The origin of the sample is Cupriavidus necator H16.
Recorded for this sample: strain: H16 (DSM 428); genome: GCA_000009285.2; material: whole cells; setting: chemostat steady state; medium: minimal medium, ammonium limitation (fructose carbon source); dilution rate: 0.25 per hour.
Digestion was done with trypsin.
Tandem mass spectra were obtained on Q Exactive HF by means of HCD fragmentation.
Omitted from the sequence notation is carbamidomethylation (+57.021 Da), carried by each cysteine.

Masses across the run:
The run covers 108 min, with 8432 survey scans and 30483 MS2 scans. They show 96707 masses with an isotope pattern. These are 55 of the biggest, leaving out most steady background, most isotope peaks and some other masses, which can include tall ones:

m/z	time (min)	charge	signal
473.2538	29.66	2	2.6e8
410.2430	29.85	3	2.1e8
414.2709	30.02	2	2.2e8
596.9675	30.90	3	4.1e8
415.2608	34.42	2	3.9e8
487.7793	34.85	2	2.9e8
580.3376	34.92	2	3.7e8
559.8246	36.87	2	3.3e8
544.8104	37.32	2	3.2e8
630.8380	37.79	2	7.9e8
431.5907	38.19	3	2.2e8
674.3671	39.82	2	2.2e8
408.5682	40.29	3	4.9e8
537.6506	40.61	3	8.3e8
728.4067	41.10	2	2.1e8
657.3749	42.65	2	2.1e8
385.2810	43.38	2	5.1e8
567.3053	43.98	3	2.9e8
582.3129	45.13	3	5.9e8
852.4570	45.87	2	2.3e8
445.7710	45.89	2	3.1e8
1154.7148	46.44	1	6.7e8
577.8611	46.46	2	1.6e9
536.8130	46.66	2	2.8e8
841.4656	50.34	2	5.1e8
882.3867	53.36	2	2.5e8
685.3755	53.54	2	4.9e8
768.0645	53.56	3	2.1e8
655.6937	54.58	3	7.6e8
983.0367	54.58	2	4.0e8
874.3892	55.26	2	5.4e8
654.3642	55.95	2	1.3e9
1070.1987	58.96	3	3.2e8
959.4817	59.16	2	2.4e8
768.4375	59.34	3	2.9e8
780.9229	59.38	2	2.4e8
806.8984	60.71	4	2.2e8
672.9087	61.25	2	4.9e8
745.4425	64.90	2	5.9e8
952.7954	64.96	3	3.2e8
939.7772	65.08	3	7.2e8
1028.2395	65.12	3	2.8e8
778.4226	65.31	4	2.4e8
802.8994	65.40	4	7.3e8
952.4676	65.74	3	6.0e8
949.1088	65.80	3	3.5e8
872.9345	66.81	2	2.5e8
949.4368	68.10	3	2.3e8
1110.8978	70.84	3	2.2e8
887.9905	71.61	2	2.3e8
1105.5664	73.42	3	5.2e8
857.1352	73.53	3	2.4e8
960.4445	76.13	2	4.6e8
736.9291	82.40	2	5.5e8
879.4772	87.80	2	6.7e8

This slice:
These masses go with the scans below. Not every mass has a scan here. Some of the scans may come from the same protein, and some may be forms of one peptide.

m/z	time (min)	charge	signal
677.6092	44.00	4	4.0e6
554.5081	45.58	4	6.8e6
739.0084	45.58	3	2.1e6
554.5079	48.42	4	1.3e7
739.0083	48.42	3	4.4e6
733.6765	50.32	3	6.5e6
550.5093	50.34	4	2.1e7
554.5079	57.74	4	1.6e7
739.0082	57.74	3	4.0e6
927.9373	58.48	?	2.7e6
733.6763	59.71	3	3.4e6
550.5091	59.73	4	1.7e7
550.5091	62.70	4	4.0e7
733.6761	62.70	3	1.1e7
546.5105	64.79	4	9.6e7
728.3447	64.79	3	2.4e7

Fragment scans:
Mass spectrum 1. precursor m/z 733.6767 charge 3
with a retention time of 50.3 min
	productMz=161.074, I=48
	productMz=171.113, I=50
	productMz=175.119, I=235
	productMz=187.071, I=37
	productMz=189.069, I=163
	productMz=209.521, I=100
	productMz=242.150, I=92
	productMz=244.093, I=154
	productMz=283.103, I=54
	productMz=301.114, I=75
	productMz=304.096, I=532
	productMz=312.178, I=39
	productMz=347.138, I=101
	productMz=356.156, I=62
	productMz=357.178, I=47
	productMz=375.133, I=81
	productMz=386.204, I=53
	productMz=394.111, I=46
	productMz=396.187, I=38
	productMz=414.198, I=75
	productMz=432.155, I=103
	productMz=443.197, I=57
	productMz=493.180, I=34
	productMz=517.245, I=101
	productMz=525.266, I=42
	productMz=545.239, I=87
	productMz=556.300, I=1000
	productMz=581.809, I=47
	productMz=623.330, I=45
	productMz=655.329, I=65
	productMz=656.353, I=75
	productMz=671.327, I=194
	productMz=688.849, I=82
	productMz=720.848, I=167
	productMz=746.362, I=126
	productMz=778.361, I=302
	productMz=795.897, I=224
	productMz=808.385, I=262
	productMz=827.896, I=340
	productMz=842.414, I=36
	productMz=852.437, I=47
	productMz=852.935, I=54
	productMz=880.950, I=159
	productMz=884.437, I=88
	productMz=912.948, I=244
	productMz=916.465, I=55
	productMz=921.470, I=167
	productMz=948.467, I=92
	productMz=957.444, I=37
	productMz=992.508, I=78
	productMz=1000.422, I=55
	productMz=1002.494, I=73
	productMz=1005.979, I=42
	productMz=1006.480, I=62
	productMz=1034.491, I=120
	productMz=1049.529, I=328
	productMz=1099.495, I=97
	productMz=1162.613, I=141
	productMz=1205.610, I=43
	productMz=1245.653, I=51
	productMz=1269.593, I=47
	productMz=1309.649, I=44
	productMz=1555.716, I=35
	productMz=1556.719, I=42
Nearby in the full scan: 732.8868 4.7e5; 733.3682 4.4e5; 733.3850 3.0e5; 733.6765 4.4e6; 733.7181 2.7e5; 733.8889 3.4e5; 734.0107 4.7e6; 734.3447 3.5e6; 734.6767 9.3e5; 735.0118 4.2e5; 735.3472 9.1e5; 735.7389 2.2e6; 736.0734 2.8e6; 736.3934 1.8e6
Fragment annotation: 175.119 = y1 +R | 312.178 = y2 +H | 556.300 = y4 +PF | 671.327 = y5 +D | 808.385 = y6 +H | 921.470 = y7 +L | 992.508 = y8 +A | 1049.529 = y9 +G | 525.266 = y9++ | 1162.613 = y10 +L | 581.809 = y10++ | 1309.649 = y11 +M[Oxidation] | 655.329 = y11++ | 720.848 = y12++ +M | 1555.716 = y13 +D | 778.361 = y13++ | 827.896 = y14++ +V | 884.437 = y15++ +L | 912.948 = y16++ +G | 948.467 = y17++ +A | 1005.979 = y18++ +D | 1034.491 = y19++ +G | 189.069 = b2 +MG | 304.096 = b3 +D | 375.133 = b4 +A | 432.155 = b5 +G | 545.239 = b6 +L | 396.187 = y6-NH3++ | 1245.653 = y11-CH4SO | 623.330 = y11-CH4SO++ | 688.849 = y12-CH4SO++ | 746.362 = y13-CH4SO++ | 795.897 = y14-CH4SO++ | 852.437 = y15-CH4SO++ | 880.950 = y16-CH4SO++ | 916.465 = y17-CH4SO++ | 1002.494 = y19-CH4SO++ | 161.074 = a2 | 347.138 = a4 | 517.245 = a6 | 171.113 = int. GL | 187.071 = int. DA | 242.150 = int. AGL | 244.093 = int. GDA | 301.114 = int. GDAG | 357.178 = int. DAGL | 394.111 = int. DMM[Oxidation] | 493.180 = int. VDMM[Oxidation] | 852.935 = y15-CH4SO++ isotope | 1006.480 = y18++ isotope | 1556.719 = y13 isotope
Potential peptides:
* MGDAGLVDMM[Oxidation]LGALHDPFHR 0.98
Source protein: Beta-ketothiolase BktB (bktB, Q0KBP1)

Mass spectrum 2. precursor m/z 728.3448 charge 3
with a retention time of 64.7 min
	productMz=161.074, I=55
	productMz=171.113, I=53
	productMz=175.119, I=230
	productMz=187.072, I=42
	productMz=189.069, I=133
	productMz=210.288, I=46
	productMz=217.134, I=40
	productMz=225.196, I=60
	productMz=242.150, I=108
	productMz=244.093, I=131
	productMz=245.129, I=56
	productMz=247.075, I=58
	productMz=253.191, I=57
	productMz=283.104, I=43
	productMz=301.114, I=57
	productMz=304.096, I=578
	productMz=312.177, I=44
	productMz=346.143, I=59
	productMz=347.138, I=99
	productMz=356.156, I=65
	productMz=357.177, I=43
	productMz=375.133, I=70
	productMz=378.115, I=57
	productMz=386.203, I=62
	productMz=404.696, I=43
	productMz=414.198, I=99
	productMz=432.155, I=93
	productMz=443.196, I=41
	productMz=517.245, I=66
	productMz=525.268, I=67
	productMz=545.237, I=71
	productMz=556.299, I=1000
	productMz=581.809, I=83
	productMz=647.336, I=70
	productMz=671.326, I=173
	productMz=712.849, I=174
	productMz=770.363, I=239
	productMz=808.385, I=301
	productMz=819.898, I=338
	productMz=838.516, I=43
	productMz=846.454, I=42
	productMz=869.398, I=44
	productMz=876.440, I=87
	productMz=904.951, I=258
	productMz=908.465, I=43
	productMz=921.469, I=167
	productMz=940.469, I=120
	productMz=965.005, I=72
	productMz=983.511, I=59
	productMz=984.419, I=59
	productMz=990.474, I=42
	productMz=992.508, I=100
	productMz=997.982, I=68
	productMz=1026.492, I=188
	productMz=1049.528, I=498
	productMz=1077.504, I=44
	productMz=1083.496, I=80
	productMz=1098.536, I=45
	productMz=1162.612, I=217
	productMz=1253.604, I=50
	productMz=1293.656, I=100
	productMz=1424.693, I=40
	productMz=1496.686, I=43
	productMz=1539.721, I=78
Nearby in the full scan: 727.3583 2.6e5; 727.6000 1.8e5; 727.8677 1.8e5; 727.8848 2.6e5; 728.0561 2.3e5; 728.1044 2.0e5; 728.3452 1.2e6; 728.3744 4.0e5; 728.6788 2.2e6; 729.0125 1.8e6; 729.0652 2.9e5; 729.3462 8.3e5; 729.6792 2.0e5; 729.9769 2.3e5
Compared with scan 1, this peptide measures about 16.00 Da lighter. Recurring here: that scan's y5, y6, y7, y8, y9, y9++, y10 and y10++. Moved by the same mass, divided by the ion's charge: that scan's y11 to 1293.656, y11++ to 647.336, y12++ to 712.849, y13 to 1539.721, y13++ to 770.363.
Fragment annotation: 175.119 = y1 +R | 312.177 = y2 +H | 556.299 = y4 +PF | 671.326 = y5 +D | 808.385 = y6 +H | 404.696 = y6++ | 921.469 = y7 +L | 992.508 = y8 +A | 1049.528 = y9 +G | 525.268 = y9++ | 1162.612 = y10 +L | 581.809 = y10++ | 1293.656 = y11 +M | 647.336 = y11++ | 1424.693 = y12 +M | 712.849 = y12++ | 1539.721 = y13 +D | 770.363 = y13++ | 819.898 = y14++ +V | 876.440 = y15++ +L | 904.951 = y16++ +G | 940.469 = y17++ +A | 997.982 = y18++ +D | 1026.492 = y19++ +G | 189.069 = b2 +MG | 304.096 = b3 +D | 375.133 = b4 +A | 432.155 = b5 +G | 545.237 = b6 +L | 161.074 = a2 | 347.138 = a4 | 517.245 = a6 | 171.113 = int. GL | 187.072 = int. DA | 217.134 = int. PF-CO | 242.150 = int. AGL | 244.093 = int. GDA | 245.129 = int. PF | 247.075 = int. DM | 301.114 = int. GDAG | 346.143 = int. VDM | 357.177 = int. DAGL | 378.115 = int. DMM
Potential peptides:
* MGDAGLVDMMLGALHDPFHR 0.99
Source protein: Beta-ketothiolase BktB (bktB, Q0KBP1)

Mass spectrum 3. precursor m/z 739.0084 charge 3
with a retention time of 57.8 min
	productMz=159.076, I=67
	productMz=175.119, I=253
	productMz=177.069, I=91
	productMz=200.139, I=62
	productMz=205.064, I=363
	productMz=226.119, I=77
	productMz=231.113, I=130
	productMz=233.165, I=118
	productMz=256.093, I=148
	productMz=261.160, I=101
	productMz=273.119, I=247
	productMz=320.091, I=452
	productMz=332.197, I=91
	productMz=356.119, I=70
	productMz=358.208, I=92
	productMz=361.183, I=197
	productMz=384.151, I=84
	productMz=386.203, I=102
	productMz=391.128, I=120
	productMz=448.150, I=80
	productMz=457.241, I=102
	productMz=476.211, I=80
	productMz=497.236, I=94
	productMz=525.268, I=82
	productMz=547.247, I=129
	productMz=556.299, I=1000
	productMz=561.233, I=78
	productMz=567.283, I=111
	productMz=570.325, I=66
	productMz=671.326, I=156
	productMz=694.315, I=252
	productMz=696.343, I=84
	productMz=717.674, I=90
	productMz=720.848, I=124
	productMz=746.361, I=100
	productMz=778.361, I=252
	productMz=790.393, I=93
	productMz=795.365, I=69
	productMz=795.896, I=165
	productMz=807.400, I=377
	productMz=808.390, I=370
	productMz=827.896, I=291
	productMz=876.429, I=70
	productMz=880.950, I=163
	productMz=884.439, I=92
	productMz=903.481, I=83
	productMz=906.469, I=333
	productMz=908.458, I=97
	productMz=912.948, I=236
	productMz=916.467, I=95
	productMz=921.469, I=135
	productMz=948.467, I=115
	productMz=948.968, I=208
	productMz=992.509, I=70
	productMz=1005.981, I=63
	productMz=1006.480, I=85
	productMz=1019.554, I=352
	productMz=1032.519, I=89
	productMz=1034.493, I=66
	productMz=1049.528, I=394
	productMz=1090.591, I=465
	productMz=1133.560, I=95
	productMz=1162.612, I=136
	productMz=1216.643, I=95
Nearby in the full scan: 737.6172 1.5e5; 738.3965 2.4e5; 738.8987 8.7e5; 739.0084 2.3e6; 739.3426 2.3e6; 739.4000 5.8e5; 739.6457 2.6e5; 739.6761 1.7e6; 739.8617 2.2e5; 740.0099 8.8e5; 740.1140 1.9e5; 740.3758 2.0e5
Compared with scan 1, the neutral mass is about 16.00 Da heavier. Recurring here: that scan's y12++, y13++, y14++, y15++, y16++, y17++, y18++ and y19++. Moved by the same mass: scan 1's b2 to 205.064, b3 to 320.091, b4 to 391.128, b5 to 448.150, b6 to 561.233.
Fragment annotation: 175.119 = y1 +R | 556.299 = y4 +PFH | 671.326 = y5 +D | 808.390 = y6 +H | 921.469 = y7 +L | 992.509 = y8 +A | 1049.528 = y9 +G | 525.268 = y9++ | 1162.612 = y10 +L | 720.848 = y12++ +M[Oxidation]M | 778.361 = y13++ +D | 827.896 = y14++ +V | 884.439 = y15++ +L | 912.948 = y16++ +G | 948.467 = y17++ +A | 1005.981 = y18++ +D | 1034.493 = y19++ +G | 205.064 = b2 +M[Oxidation]G | 320.091 = b3 +D | 391.128 = b4 +A | 448.150 = b5 +G | 561.233 = b6 +L | 746.361 = y13-CH4SO++ | 795.896 = y14-CH4SO++ | 880.950 = y16-CH4SO++ | 916.467 = y17-CH4SO++ | 256.093 = b3-CH4SO | 384.151 = b5-CH4SO | 497.236 = b6-CH4SO | 177.069 = a2 | 717.674 = p-CH4SO+++ | 948.968 = y17++ isotope | 1006.480 = y18++ isotope
Potential peptides:
* M[Oxidation]GDAGLVDM[Oxidation]MLGALHDPFHR 0.60
* M[Oxidation]GDAGLVDMM[Oxidation]LGALHDPFHR 0.35
Same sequence; the site is what is uncertain.
Source protein: Beta-ketothiolase BktB (bktB, Q0KBP1)
Likely co-fragmented peptide: SANIALVLFADGER/2 at m/z 738.40, with 159.076 = b2 | 273.119 = b3 | 361.183 = y3 | 386.203 = b4 | 457.241 = b5 | 476.211 = y4 | 547.247 = y5 | 570.325 = b6 | 694.315 = y6 | 807.400 = y7 | 906.469 = y8 | 1019.554 = y9 | 1090.591 = y10

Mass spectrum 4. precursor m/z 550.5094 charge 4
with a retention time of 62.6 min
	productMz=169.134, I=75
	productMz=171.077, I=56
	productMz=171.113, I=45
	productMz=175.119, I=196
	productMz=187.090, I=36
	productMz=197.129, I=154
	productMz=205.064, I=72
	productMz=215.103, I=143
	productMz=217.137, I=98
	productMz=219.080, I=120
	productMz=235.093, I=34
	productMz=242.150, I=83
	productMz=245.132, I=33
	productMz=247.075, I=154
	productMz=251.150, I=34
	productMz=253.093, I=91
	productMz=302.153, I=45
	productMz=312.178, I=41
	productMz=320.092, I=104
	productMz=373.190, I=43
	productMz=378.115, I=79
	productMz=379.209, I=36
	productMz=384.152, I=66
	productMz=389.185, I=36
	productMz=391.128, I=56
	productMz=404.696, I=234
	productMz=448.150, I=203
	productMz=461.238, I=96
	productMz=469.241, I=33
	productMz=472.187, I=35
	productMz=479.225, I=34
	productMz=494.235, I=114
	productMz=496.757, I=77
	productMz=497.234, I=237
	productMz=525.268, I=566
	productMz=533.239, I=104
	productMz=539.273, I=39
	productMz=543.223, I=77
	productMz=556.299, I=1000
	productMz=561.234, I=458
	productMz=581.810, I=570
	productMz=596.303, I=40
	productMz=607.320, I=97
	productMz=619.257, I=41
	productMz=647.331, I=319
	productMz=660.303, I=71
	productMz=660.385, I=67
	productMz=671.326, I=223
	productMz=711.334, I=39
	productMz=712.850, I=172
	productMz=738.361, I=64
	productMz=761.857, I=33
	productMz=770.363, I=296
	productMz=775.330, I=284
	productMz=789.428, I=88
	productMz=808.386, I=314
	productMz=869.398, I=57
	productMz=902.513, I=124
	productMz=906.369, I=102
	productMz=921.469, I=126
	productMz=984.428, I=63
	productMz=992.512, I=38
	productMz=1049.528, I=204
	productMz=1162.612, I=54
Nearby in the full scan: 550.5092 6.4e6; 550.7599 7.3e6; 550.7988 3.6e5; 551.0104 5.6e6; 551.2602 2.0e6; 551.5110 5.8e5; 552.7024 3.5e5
The same neutral mass as scan 1, at another charge, but 12 min later. A modification may sit on another residue here, which would move the fragments between the two sites. Recurring here: that scan's y5, y6, y7, y8, y9, y9++, y10 and y10++.
Fragment annotation: 175.119 = y1 +R | 312.178 = y2 +H | 556.299 = y4 +PF | 671.326 = y5 +D | 808.386 = y6 +H | 404.696 = y6++ | 921.469 = y7 +L | 461.238 = y7++ | 992.512 = y8 +A | 496.757 = y8++ | 1049.528 = y9 +G | 525.268 = y9++ | 1162.612 = y10 +L | 581.810 = y10++ | 647.331 = y11++ +M | 712.850 = y12++ +M | 770.363 = y13++ +D | 205.064 = b2 +M[Oxidation]G | 320.092 = b3 +D | 391.128 = b4 +A | 448.150 = b5 +G | 561.234 = b6 +L | 660.303 = b7 +V | 775.330 = b8 +D | 906.369 = b9 +M | 539.273 = y4-NH3 | 761.857 = y13-NH3++ | 384.152 = b5-CH4SO | 497.234 = b6-CH4SO | 543.223 = b6-H2O | 596.303 = b7-CH4SO | 711.334 = b8-CH4SO | 533.239 = a6 | 171.113 = int. GL | 215.103 = int. VD | 217.137 = int. ML-CO | 219.080 = int. DM-CO | 242.150 = int. AGL | 245.132 = int. ML | 247.075 = int. DM | 251.150 = int. LH | 253.093 = int. HD | 302.153 = int. MLG | 373.190 = int. MLGA | 378.115 = int. DMM | 379.209 = int. GALH
Potential peptides:
* M[Oxidation]GDAGLVDMMLGALHDPFHR 0.99
Source protein: Beta-ketothiolase BktB (bktB, Q0KBP1)

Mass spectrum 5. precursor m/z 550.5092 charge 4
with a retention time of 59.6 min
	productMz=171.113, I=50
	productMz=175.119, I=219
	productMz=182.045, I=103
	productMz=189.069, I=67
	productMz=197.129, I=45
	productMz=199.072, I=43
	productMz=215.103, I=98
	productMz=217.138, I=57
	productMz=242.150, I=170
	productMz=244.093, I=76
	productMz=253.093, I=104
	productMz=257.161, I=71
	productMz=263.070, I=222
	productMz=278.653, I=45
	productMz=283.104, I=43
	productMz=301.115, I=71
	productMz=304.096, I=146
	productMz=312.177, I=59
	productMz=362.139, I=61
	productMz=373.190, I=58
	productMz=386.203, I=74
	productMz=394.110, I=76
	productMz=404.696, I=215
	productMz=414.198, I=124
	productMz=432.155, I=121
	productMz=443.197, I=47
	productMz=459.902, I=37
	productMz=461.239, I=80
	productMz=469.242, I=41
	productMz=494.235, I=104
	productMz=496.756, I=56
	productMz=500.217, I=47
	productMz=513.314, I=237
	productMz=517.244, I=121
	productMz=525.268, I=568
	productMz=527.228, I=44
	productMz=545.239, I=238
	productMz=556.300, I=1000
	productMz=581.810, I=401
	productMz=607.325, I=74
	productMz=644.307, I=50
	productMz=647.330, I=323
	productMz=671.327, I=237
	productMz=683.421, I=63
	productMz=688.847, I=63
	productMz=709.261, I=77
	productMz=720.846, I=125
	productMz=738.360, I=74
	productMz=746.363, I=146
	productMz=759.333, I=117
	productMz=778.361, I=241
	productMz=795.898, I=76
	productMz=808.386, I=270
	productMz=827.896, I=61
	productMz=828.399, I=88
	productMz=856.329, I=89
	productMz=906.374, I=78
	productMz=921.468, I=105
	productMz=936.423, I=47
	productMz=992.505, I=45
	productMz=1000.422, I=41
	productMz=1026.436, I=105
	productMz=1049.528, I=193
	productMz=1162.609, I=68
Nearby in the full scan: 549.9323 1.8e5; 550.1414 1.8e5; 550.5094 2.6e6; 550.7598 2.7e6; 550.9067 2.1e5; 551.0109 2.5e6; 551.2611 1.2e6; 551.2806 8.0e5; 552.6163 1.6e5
The same neutral mass as scan 1, at another charge, but 9 min later. A modification may sit on another residue here, which would move the fragments between the two sites. Shared peaks include that scan's y8, y9, y9++, y10, y10++, y12++, y13++ and y14++.
Fragment annotation: 175.119 = y1 +R | 312.177 = y2 +H | 556.300 = y4 +PF | 278.653 = y4++ | 671.327 = y5 +D | 808.386 = y6 +H | 404.696 = y6++ | 921.468 = y7 +L | 461.239 = y7++ | 992.505 = y8 +A | 496.756 = y8++ | 1049.528 = y9 +G | 525.268 = y9++ | 1162.609 = y10 +L | 581.810 = y10++ | 647.330 = y11++ +M | 720.846 = y12++ +M[Oxidation] | 778.361 = y13++ +D | 827.896 = y14++ +V | 189.069 = b2 +MG | 304.096 = b3 +D | 432.155 = b5 +AG | 545.239 = b6 +L | 644.307 = b7 +V | 759.333 = b8 +D | 906.374 = b9 +M[Oxidation] | 688.847 = y12-CH4SO++ | 746.363 = y13-CH4SO++ | 795.898 = y14-CH4SO++ | 527.228 = b6-H2O | 517.244 = a6 | 171.113 = int. GL | 215.103 = int. VD | 242.150 = int. AGL | 244.093 = int. GDA | 253.093 = int. HD | 263.070 = int. DM[Oxidation] | 301.115 = int. GDAG | 362.139 = int. VDM[Oxidation] | 373.190 = int. MLGA | 394.110 = int. DM[Oxidation]M | 828.399 = y14++ isotope
Potential peptides:
* MGDAGLVDM[Oxidation]MLGALHDPFHR 0.95
Source protein: Beta-ketothiolase BktB (bktB, Q0KBP1)

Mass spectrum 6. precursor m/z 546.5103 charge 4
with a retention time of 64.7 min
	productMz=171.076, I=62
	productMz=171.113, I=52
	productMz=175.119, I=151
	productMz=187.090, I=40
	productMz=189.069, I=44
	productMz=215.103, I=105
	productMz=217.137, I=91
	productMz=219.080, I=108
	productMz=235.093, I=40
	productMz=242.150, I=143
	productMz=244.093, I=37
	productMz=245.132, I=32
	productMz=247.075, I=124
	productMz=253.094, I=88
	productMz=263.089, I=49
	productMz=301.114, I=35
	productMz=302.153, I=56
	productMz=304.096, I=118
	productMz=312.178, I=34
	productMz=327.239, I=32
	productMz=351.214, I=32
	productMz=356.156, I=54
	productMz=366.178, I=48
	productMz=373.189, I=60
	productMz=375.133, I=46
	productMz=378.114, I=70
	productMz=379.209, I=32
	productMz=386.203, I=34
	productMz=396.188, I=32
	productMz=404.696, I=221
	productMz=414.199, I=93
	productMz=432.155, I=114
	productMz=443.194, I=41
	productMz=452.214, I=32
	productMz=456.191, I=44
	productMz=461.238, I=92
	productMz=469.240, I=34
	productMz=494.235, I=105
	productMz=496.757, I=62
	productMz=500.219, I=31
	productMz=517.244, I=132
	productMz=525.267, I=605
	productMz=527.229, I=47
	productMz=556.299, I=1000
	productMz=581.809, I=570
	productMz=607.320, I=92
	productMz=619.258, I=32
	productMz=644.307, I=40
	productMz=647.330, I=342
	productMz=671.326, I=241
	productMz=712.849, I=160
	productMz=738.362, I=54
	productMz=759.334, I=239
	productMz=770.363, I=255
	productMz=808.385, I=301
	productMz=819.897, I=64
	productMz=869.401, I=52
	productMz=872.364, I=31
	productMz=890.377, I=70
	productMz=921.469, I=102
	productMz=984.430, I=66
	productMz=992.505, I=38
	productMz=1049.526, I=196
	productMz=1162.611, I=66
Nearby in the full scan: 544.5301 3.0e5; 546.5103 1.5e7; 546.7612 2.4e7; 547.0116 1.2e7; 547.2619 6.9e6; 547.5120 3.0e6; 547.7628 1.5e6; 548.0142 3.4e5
The same neutral mass as scan 2, at another charge and at about the same time. Recurring here: that scan's y9, y9++, y10, y10++, y11++, y12++, y13++ and y14++.
Fragment annotation: 175.119 = y1 +R | 312.178 = y2 +H | 556.299 = y4 +PF | 671.326 = y5 +D | 808.385 = y6 +H | 404.696 = y6++ | 921.469 = y7 +L | 461.238 = y7++ | 992.505 = y8 +A | 496.757 = y8++ | 1049.526 = y9 +G | 525.267 = y9++ | 1162.611 = y10 +L | 581.809 = y10++ | 647.330 = y11++ +M | 712.849 = y12++ +M | 770.363 = y13++ +D | 819.897 = y14++ +V | 189.069 = b2 +MG | 304.096 = b3 +D | 375.133 = b4 +A | 432.155 = b5 +G | 644.307 = b7 +LV | 759.334 = b8 +D | 890.377 = b9 +M | 527.229 = b6-H2O | 872.364 = b9-H2O | 171.113 = int. GL | 215.103 = int. VD | 217.137 = int. ML-CO | 219.080 = int. DM-CO | 235.093 = int. MM-CO | 242.150 = int. AGL | 244.093 = int. GDA | 245.132 = int. ML | 247.075 = int. DM | 253.094 = int. HD | 263.089 = int. MM | 301.114 = int. GDAG | 302.153 = int. MLG | 366.178 = int. LHD | 373.189 = int. MLGA | 378.114 = int. DMM | 379.209 = int. GALH
Potential peptides:
* MGDAGLVDMMLGALHDPFHR 0.99
Source protein: Beta-ketothiolase BktB (bktB, Q0KBP1)

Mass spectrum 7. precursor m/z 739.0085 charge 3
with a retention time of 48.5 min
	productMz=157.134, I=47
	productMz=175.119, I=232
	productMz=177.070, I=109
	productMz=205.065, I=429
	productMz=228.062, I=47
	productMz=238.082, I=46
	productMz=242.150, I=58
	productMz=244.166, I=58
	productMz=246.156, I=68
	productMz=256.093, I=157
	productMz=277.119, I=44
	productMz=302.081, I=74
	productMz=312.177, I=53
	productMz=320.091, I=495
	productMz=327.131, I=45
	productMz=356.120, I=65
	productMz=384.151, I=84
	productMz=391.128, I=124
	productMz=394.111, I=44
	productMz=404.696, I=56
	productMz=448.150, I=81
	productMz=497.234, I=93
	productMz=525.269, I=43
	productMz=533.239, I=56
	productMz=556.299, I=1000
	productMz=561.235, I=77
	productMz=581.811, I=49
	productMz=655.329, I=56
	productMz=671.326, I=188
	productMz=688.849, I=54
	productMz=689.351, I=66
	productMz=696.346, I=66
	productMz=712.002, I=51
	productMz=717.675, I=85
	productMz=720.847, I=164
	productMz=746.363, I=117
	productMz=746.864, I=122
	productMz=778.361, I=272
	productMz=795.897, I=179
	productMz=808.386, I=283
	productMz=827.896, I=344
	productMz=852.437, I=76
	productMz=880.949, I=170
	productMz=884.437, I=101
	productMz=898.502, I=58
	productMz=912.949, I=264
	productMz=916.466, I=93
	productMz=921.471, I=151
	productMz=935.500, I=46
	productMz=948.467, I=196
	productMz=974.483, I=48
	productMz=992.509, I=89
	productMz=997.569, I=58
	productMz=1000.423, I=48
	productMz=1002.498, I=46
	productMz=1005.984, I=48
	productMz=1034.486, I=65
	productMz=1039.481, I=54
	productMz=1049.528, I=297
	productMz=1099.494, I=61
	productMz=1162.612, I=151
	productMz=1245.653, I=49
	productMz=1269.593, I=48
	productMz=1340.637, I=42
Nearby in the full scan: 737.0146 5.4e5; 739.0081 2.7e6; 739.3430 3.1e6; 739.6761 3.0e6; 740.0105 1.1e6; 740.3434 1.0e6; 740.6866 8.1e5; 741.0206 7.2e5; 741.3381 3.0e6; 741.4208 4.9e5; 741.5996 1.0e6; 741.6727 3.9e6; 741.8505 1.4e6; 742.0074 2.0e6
Against scan 4, this peptide measures about 16.00 Da heavier. Shared peaks include scan 4's y6, y6++, y7, y8, y9, y9++, y10 and y10++. Shifted by that mass, divided by the ion's charge: scan 4's y11++ to 655.329, y12++ to 720.847, y13++ to 778.361.
Fragment annotation: 175.119 = y1 +R | 312.177 = y2 +H | 556.299 = y4 +PF | 671.326 = y5 +D | 808.386 = y6 +H | 404.696 = y6++ | 921.471 = y7 +L | 992.509 = y8 +A | 1049.528 = y9 +G | 525.269 = y9++ | 1162.612 = y10 +L | 581.811 = y10++ | 655.329 = y11++ +M[Oxidation] | 720.847 = y12++ +M | 778.361 = y13++ +D | 827.896 = y14++ +V | 884.437 = y15++ +L | 912.949 = y16++ +G | 948.467 = y17++ +A | 1005.984 = y18++ +D | 1034.486 = y19++ +G | 205.065 = b2 +M[Oxidation]G | 320.091 = b3 +D | 391.128 = b4 +A | 448.150 = b5 +G | 561.235 = b6 +L | 1245.653 = y11-CH4SO | 688.849 = y12-CH4SO++ | 746.363 = y13-CH4SO++ | 795.897 = y14-CH4SO++ | 852.437 = y15-CH4SO++ | 880.949 = y16-CH4SO++ | 916.466 = y17-CH4SO++ | 1002.498 = y19-CH4SO++ | 256.093 = b3-CH4SO | 302.081 = b3-H2O | 327.131 = b4-CH4SO | 384.151 = b5-CH4SO | 497.234 = b6-CH4SO | 177.070 = a2 | 533.239 = a6 | 717.675 = p-CH4SO+++ | 242.150 = int. AGL | 394.111 = int. DMM[Oxidation] | 689.351 = y12-CH4SO++ isotope | 746.864 = y13-CH4SO++ isotope
Potential peptides:
* M[Oxidation]GDAGLVDMM[Oxidation]LGALHDPFHR 0.85
* M[Oxidation]GDAGLVDM[Oxidation]MLGALHDPFHR 0.15
Same sequence; the site is what is uncertain.
Source protein: Beta-ketothiolase BktB (bktB, Q0KBP1)

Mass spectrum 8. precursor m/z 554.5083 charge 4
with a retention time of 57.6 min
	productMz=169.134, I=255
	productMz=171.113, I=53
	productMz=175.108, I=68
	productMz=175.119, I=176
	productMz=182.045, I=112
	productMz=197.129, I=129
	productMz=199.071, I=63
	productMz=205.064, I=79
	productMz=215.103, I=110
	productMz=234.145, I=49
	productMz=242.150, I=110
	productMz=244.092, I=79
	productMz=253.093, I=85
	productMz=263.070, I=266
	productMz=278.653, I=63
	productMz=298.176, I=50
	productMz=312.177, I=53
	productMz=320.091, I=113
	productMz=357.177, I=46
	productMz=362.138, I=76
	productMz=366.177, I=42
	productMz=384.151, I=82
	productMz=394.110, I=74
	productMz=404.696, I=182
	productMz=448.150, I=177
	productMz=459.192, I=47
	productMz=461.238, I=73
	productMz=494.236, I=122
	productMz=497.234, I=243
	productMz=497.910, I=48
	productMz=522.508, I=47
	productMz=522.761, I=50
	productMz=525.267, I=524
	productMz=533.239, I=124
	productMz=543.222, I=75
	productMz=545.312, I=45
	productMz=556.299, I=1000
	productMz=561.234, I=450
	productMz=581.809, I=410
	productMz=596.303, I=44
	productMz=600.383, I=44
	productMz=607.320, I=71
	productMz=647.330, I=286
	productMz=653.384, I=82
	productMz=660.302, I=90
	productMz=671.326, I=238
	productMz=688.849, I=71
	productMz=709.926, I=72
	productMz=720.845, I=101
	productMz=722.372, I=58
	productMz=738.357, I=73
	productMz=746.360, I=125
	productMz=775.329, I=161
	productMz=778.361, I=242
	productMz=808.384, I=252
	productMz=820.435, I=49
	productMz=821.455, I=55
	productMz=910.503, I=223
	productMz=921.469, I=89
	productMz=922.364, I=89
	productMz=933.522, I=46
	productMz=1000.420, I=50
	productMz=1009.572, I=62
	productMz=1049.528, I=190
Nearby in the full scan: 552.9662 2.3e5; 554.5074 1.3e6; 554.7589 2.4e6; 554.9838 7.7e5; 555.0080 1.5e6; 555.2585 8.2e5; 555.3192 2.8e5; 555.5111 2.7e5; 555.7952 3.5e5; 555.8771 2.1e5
The same neutral mass as scan 7, at another charge, but 9 min later. A modification may sit on another residue here, which would move the fragments between the two sites. Shared peaks include scan 7's y6, y6++, y7, y9, y9++, y10++, y12++ and y13++.
Fragment annotation: 175.119 = y1 +R | 312.177 = y2 +H | 556.299 = y4 +PF | 278.653 = y4++ | 671.326 = y5 +D | 808.384 = y6 +H | 404.696 = y6++ | 921.469 = y7 +L | 461.238 = y7++ | 1049.528 = y9 +GA | 525.267 = y9++ | 581.809 = y10++ +L | 647.330 = y11++ +M | 720.845 = y12++ +M[Oxidation] | 778.361 = y13++ +D | 205.064 = b2 +M[Oxidation]G | 320.091 = b3 +D | 448.150 = b5 +AG | 561.234 = b6 +L | 660.302 = b7 +V | 775.329 = b8 +D | 922.364 = b9 +M[Oxidation] | 688.849 = y12-CH4SO++ | 746.360 = y13-CH4SO++ | 384.151 = b5-CH4SO | 497.234 = b6-CH4SO | 543.222 = b6-H2O | 596.303 = b7-CH4SO | 533.239 = a6 | 171.113 = int. GL | 215.103 = int. VD | 242.150 = int. AGL | 244.092 = int. GDA | 253.093 = int. HD | 263.070 = int. DM[Oxidation] | 357.177 = int. DAGL | 362.138 = int. VDM[Oxidation] | 366.177 = int. LHD | 394.110 = int. DM[Oxidation]M
Potential peptides:
* M[Oxidation]GDAGLVDM[Oxidation]MLGALHDPFHR 0.98
Source protein: Beta-ketothiolase BktB (bktB, Q0KBP1)

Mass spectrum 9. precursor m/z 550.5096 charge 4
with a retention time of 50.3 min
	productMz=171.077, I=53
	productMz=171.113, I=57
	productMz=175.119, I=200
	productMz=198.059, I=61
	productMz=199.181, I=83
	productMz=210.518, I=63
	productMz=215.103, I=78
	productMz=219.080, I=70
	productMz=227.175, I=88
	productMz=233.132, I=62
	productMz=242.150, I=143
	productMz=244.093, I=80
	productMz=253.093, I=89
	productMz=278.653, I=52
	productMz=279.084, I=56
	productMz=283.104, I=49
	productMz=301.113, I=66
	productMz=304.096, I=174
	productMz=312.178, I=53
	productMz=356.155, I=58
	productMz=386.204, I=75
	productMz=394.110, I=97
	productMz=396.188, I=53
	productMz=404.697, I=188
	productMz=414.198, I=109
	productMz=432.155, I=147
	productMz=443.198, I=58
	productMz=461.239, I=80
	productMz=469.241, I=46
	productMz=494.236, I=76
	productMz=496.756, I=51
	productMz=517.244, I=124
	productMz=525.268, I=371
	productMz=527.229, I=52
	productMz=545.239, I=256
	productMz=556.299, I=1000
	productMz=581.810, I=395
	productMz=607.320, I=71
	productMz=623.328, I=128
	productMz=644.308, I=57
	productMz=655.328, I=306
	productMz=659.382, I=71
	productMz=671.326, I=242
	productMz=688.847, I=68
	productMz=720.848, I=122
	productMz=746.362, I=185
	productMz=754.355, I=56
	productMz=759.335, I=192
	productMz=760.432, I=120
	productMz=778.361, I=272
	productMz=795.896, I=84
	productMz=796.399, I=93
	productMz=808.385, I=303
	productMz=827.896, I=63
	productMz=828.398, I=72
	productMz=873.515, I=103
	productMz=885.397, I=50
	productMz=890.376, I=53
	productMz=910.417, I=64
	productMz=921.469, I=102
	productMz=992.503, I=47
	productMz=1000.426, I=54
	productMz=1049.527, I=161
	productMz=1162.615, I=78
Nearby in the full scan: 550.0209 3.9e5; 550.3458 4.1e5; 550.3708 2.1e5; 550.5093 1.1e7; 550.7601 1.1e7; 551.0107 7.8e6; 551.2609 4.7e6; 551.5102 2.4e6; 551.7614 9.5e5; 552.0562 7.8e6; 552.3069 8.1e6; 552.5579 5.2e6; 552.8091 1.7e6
Same precursor as scan 4, but 12 min earlier. A modification may sit on another residue here, which would move the fragments between the two sites. The peaks in common include that scan's y7, y7++, y8, y8++, y9, y9++, y10 and y10++.
Fragment annotation: 175.119 = y1 +R | 312.178 = y2 +H | 556.299 = y4 +PF | 278.653 = y4++ | 671.326 = y5 +D | 808.385 = y6 +H | 404.697 = y6++ | 921.469 = y7 +L | 461.239 = y7++ | 992.503 = y8 +A | 496.756 = y8++ | 1049.527 = y9 +G | 525.268 = y9++ | 1162.615 = y10 +L | 581.810 = y10++ | 655.328 = y11++ +M[Oxidation] | 720.848 = y12++ +M | 778.361 = y13++ +D | 827.896 = y14++ +V | 304.096 = b3 +MGD | 432.155 = b5 +AG | 545.239 = b6 +L | 644.308 = b7 +V | 759.335 = b8 +D | 890.376 = b9 +M | 623.328 = y11-CH4SO++ | 688.847 = y12-CH4SO++ | 746.362 = y13-CH4SO++ | 795.896 = y14-CH4SO++ | 527.229 = b6-H2O | 517.244 = a6 | 171.113 = int. GL | 215.103 = int. VD | 242.150 = int. AGL | 244.093 = int. GDA | 253.093 = int. HD | 279.084 = int. MM[Oxidation] | 301.113 = int. GDAG | 394.110 = int. DMM[Oxidation] | 796.399 = y14-CH4SO++ isotope | 828.398 = y14++ isotope
Potential peptides:
* MGDAGLVDMM[Oxidation]LGALHDPFHR 0.98
Source protein: Beta-ketothiolase BktB (bktB, Q0KBP1)

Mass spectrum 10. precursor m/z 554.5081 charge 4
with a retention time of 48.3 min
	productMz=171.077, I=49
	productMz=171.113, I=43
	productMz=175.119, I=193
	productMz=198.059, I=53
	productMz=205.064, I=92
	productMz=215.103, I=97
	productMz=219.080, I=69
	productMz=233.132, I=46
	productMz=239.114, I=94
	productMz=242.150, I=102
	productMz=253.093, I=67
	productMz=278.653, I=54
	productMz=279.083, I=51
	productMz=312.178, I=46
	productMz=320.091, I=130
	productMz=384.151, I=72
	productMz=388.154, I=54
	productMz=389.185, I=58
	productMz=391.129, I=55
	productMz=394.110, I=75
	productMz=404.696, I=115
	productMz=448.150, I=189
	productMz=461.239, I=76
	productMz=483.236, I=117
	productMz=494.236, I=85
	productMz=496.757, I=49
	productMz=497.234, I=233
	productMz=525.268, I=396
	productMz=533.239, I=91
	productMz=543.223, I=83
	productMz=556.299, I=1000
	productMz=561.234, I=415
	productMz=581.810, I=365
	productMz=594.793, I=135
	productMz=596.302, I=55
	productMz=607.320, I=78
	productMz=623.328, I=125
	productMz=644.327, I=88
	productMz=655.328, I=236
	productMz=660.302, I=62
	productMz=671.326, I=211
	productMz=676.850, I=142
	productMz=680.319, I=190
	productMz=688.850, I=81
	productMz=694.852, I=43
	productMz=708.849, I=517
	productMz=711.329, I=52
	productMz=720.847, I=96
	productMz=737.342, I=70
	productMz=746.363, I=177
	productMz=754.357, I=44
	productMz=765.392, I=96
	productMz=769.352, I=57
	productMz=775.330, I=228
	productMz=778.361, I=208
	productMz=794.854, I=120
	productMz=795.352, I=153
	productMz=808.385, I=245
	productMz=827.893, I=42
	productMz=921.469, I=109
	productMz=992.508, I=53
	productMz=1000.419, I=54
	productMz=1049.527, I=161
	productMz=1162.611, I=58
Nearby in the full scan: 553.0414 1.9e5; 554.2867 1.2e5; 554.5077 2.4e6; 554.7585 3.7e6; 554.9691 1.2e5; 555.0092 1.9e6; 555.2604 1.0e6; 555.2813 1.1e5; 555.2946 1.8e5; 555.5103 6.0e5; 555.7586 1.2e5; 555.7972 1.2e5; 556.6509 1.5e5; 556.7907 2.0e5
The same neutral mass as scan 7, in a different charge state and at about the same time. The peaks in common include scan 7's y9, y9++, y10, y10++, y11++, y12++, y13++ and y14++.
Fragment annotation: 175.119 = y1 +R | 312.178 = y2 +H | 556.299 = y4 +PF | 278.653 = y4++ | 671.326 = y5 +D | 808.385 = y6 +H | 404.696 = y6++ | 921.469 = y7 +L | 461.239 = y7++ | 992.508 = y8 +A | 496.757 = y8++ | 1049.527 = y9 +G | 525.268 = y9++ | 1162.611 = y10 +L | 581.810 = y10++ | 655.328 = y11++ +M[Oxidation] | 720.847 = y12++ +M | 778.361 = y13++ +D | 827.893 = y14++ +V | 205.064 = b2 +M[Oxidation]G | 320.091 = b3 +D | 391.129 = b4 +A | 448.150 = b5 +G | 561.234 = b6 +L | 660.302 = b7 +V | 775.330 = b8 +D | 623.328 = y11-CH4SO++ | 688.850 = y12-CH4SO++ | 746.363 = y13-CH4SO++ | 769.352 = y13-H2O++ | 384.151 = b5-CH4SO | 497.234 = b6-CH4SO | 543.223 = b6-H2O | 596.302 = b7-CH4SO | 711.329 = b8-CH4SO | 533.239 = a6 | 171.113 = int. GL | 215.103 = int. VD | 242.150 = int. AGL | 253.093 = int. HD | 279.083 = int. MM[Oxidation] | 389.185 = int. M[Oxidation]LGA | 394.110 = int. DMM[Oxidation]
Potential peptides:
* M[Oxidation]GDAGLVDMM[Oxidation]LGALHDPFHR 0.95
Source protein: Beta-ketothiolase BktB (bktB, Q0KBP1)

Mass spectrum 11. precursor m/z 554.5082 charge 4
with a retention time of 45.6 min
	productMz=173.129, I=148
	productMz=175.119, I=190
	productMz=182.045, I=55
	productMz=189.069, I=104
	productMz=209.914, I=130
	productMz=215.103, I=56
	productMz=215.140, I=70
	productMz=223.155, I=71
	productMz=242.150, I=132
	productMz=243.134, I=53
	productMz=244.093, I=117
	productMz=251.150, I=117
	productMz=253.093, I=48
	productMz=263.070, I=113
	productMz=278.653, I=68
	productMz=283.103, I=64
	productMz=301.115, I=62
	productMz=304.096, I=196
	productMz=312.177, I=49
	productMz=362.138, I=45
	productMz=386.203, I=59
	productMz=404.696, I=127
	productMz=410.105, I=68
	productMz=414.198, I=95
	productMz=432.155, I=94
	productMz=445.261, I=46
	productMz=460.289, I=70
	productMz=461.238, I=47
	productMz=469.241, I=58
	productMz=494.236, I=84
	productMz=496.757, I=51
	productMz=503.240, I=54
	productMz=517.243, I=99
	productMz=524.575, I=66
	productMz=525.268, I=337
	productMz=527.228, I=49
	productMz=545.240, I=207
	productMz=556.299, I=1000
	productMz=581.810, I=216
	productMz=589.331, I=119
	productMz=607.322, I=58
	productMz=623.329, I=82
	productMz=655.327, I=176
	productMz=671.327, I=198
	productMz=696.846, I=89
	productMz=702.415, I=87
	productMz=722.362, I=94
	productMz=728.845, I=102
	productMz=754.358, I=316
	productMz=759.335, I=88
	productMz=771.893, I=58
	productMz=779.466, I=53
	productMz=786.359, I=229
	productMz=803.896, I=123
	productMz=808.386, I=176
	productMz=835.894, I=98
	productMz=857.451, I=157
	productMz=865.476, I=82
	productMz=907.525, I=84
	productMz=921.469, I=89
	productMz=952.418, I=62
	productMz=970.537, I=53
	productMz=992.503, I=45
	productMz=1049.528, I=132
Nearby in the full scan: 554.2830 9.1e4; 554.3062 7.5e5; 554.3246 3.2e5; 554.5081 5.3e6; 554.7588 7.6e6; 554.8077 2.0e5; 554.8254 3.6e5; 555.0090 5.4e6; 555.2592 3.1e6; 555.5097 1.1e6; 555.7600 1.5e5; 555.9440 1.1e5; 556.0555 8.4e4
The same neutral mass as scan 7, at another charge, but 3 min earlier. A modification may sit on another residue here, which would move the fragments between the two sites. Recurring here: scan 7's y6, y6++, y7, y8, y9, y9++, y10++ and y11++.
Fragment annotation: 175.119 = y1 +R | 312.177 = y2 +H | 556.299 = y4 +PF | 278.653 = y4++ | 671.327 = y5 +D | 808.386 = y6 +H | 404.696 = y6++ | 921.469 = y7 +L | 461.238 = y7++ | 992.503 = y8 +A | 496.757 = y8++ | 1049.528 = y9 +G | 525.268 = y9++ | 581.810 = y10++ +L | 655.327 = y11++ +M[Oxidation] | 728.845 = y12++ +M[Oxidation] | 786.359 = y13++ +D | 524.575 = y13+++ | 835.894 = y14++ +V | 189.069 = b2 +MG | 304.096 = b3 +D | 432.155 = b5 +AG | 545.240 = b6 +L | 759.335 = b8 +VD | 952.418 = b18++ | 623.329 = y11-CH4SO++ | 696.846 = y12-CH4SO++ | 754.358 = y13-CH4SO++ | 803.896 = y14-CH4SO++ | 527.228 = b6-H2O | 517.243 = a6 | 215.103 = int. VD | 223.155 = int. LH-CO | 242.150 = int. AGL | 244.093 = int. GDA | 251.150 = int. LH | 253.093 = int. HD | 263.070 = int. DM[Oxidation] | 301.115 = int. GDAG | 362.138 = int. VDM[Oxidation] | 410.105 = int. DM[Oxidation]M[Oxidation]
Potential peptides:
* MGDAGLVDM[Oxidation]M[Oxidation]LGALHDPFHR 0.99
Source protein: Beta-ketothiolase BktB (bktB, Q0KBP1)

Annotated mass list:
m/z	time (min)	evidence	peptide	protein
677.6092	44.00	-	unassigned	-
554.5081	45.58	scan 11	MGDAGLVDM[Oxidation]M[Oxidation]LGALHDPFHR	bktB
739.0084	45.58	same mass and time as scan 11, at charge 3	MGDAGLVDM[Oxidation]M[Oxidation]LGALHDPFHR	bktB
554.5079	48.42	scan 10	M[Oxidation]GDAGLVDMM[Oxidation]LGALHDPFHR	bktB
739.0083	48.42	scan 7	M[Oxidation]GDAGLVDMM[Oxidation]LGALHDPFHR (site uncertain)	bktB
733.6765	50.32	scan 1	MGDAGLVDMM[Oxidation]LGALHDPFHR	bktB
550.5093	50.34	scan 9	MGDAGLVDMM[Oxidation]LGALHDPFHR	bktB
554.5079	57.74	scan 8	M[Oxidation]GDAGLVDM[Oxidation]MLGALHDPFHR	bktB
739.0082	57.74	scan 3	M[Oxidation]GDAGLVDM[Oxidation]MLGALHDPFHR (site uncertain)	bktB
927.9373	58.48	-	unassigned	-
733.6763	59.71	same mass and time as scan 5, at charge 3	MGDAGLVDM[Oxidation]MLGALHDPFHR	bktB
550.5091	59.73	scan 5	MGDAGLVDM[Oxidation]MLGALHDPFHR	bktB
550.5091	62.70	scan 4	M[Oxidation]GDAGLVDMMLGALHDPFHR	bktB
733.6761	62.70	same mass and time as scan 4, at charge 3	M[Oxidation]GDAGLVDMMLGALHDPFHR	bktB
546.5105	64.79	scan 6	MGDAGLVDMMLGALHDPFHR	bktB
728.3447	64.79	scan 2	MGDAGLVDMMLGALHDPFHR	bktB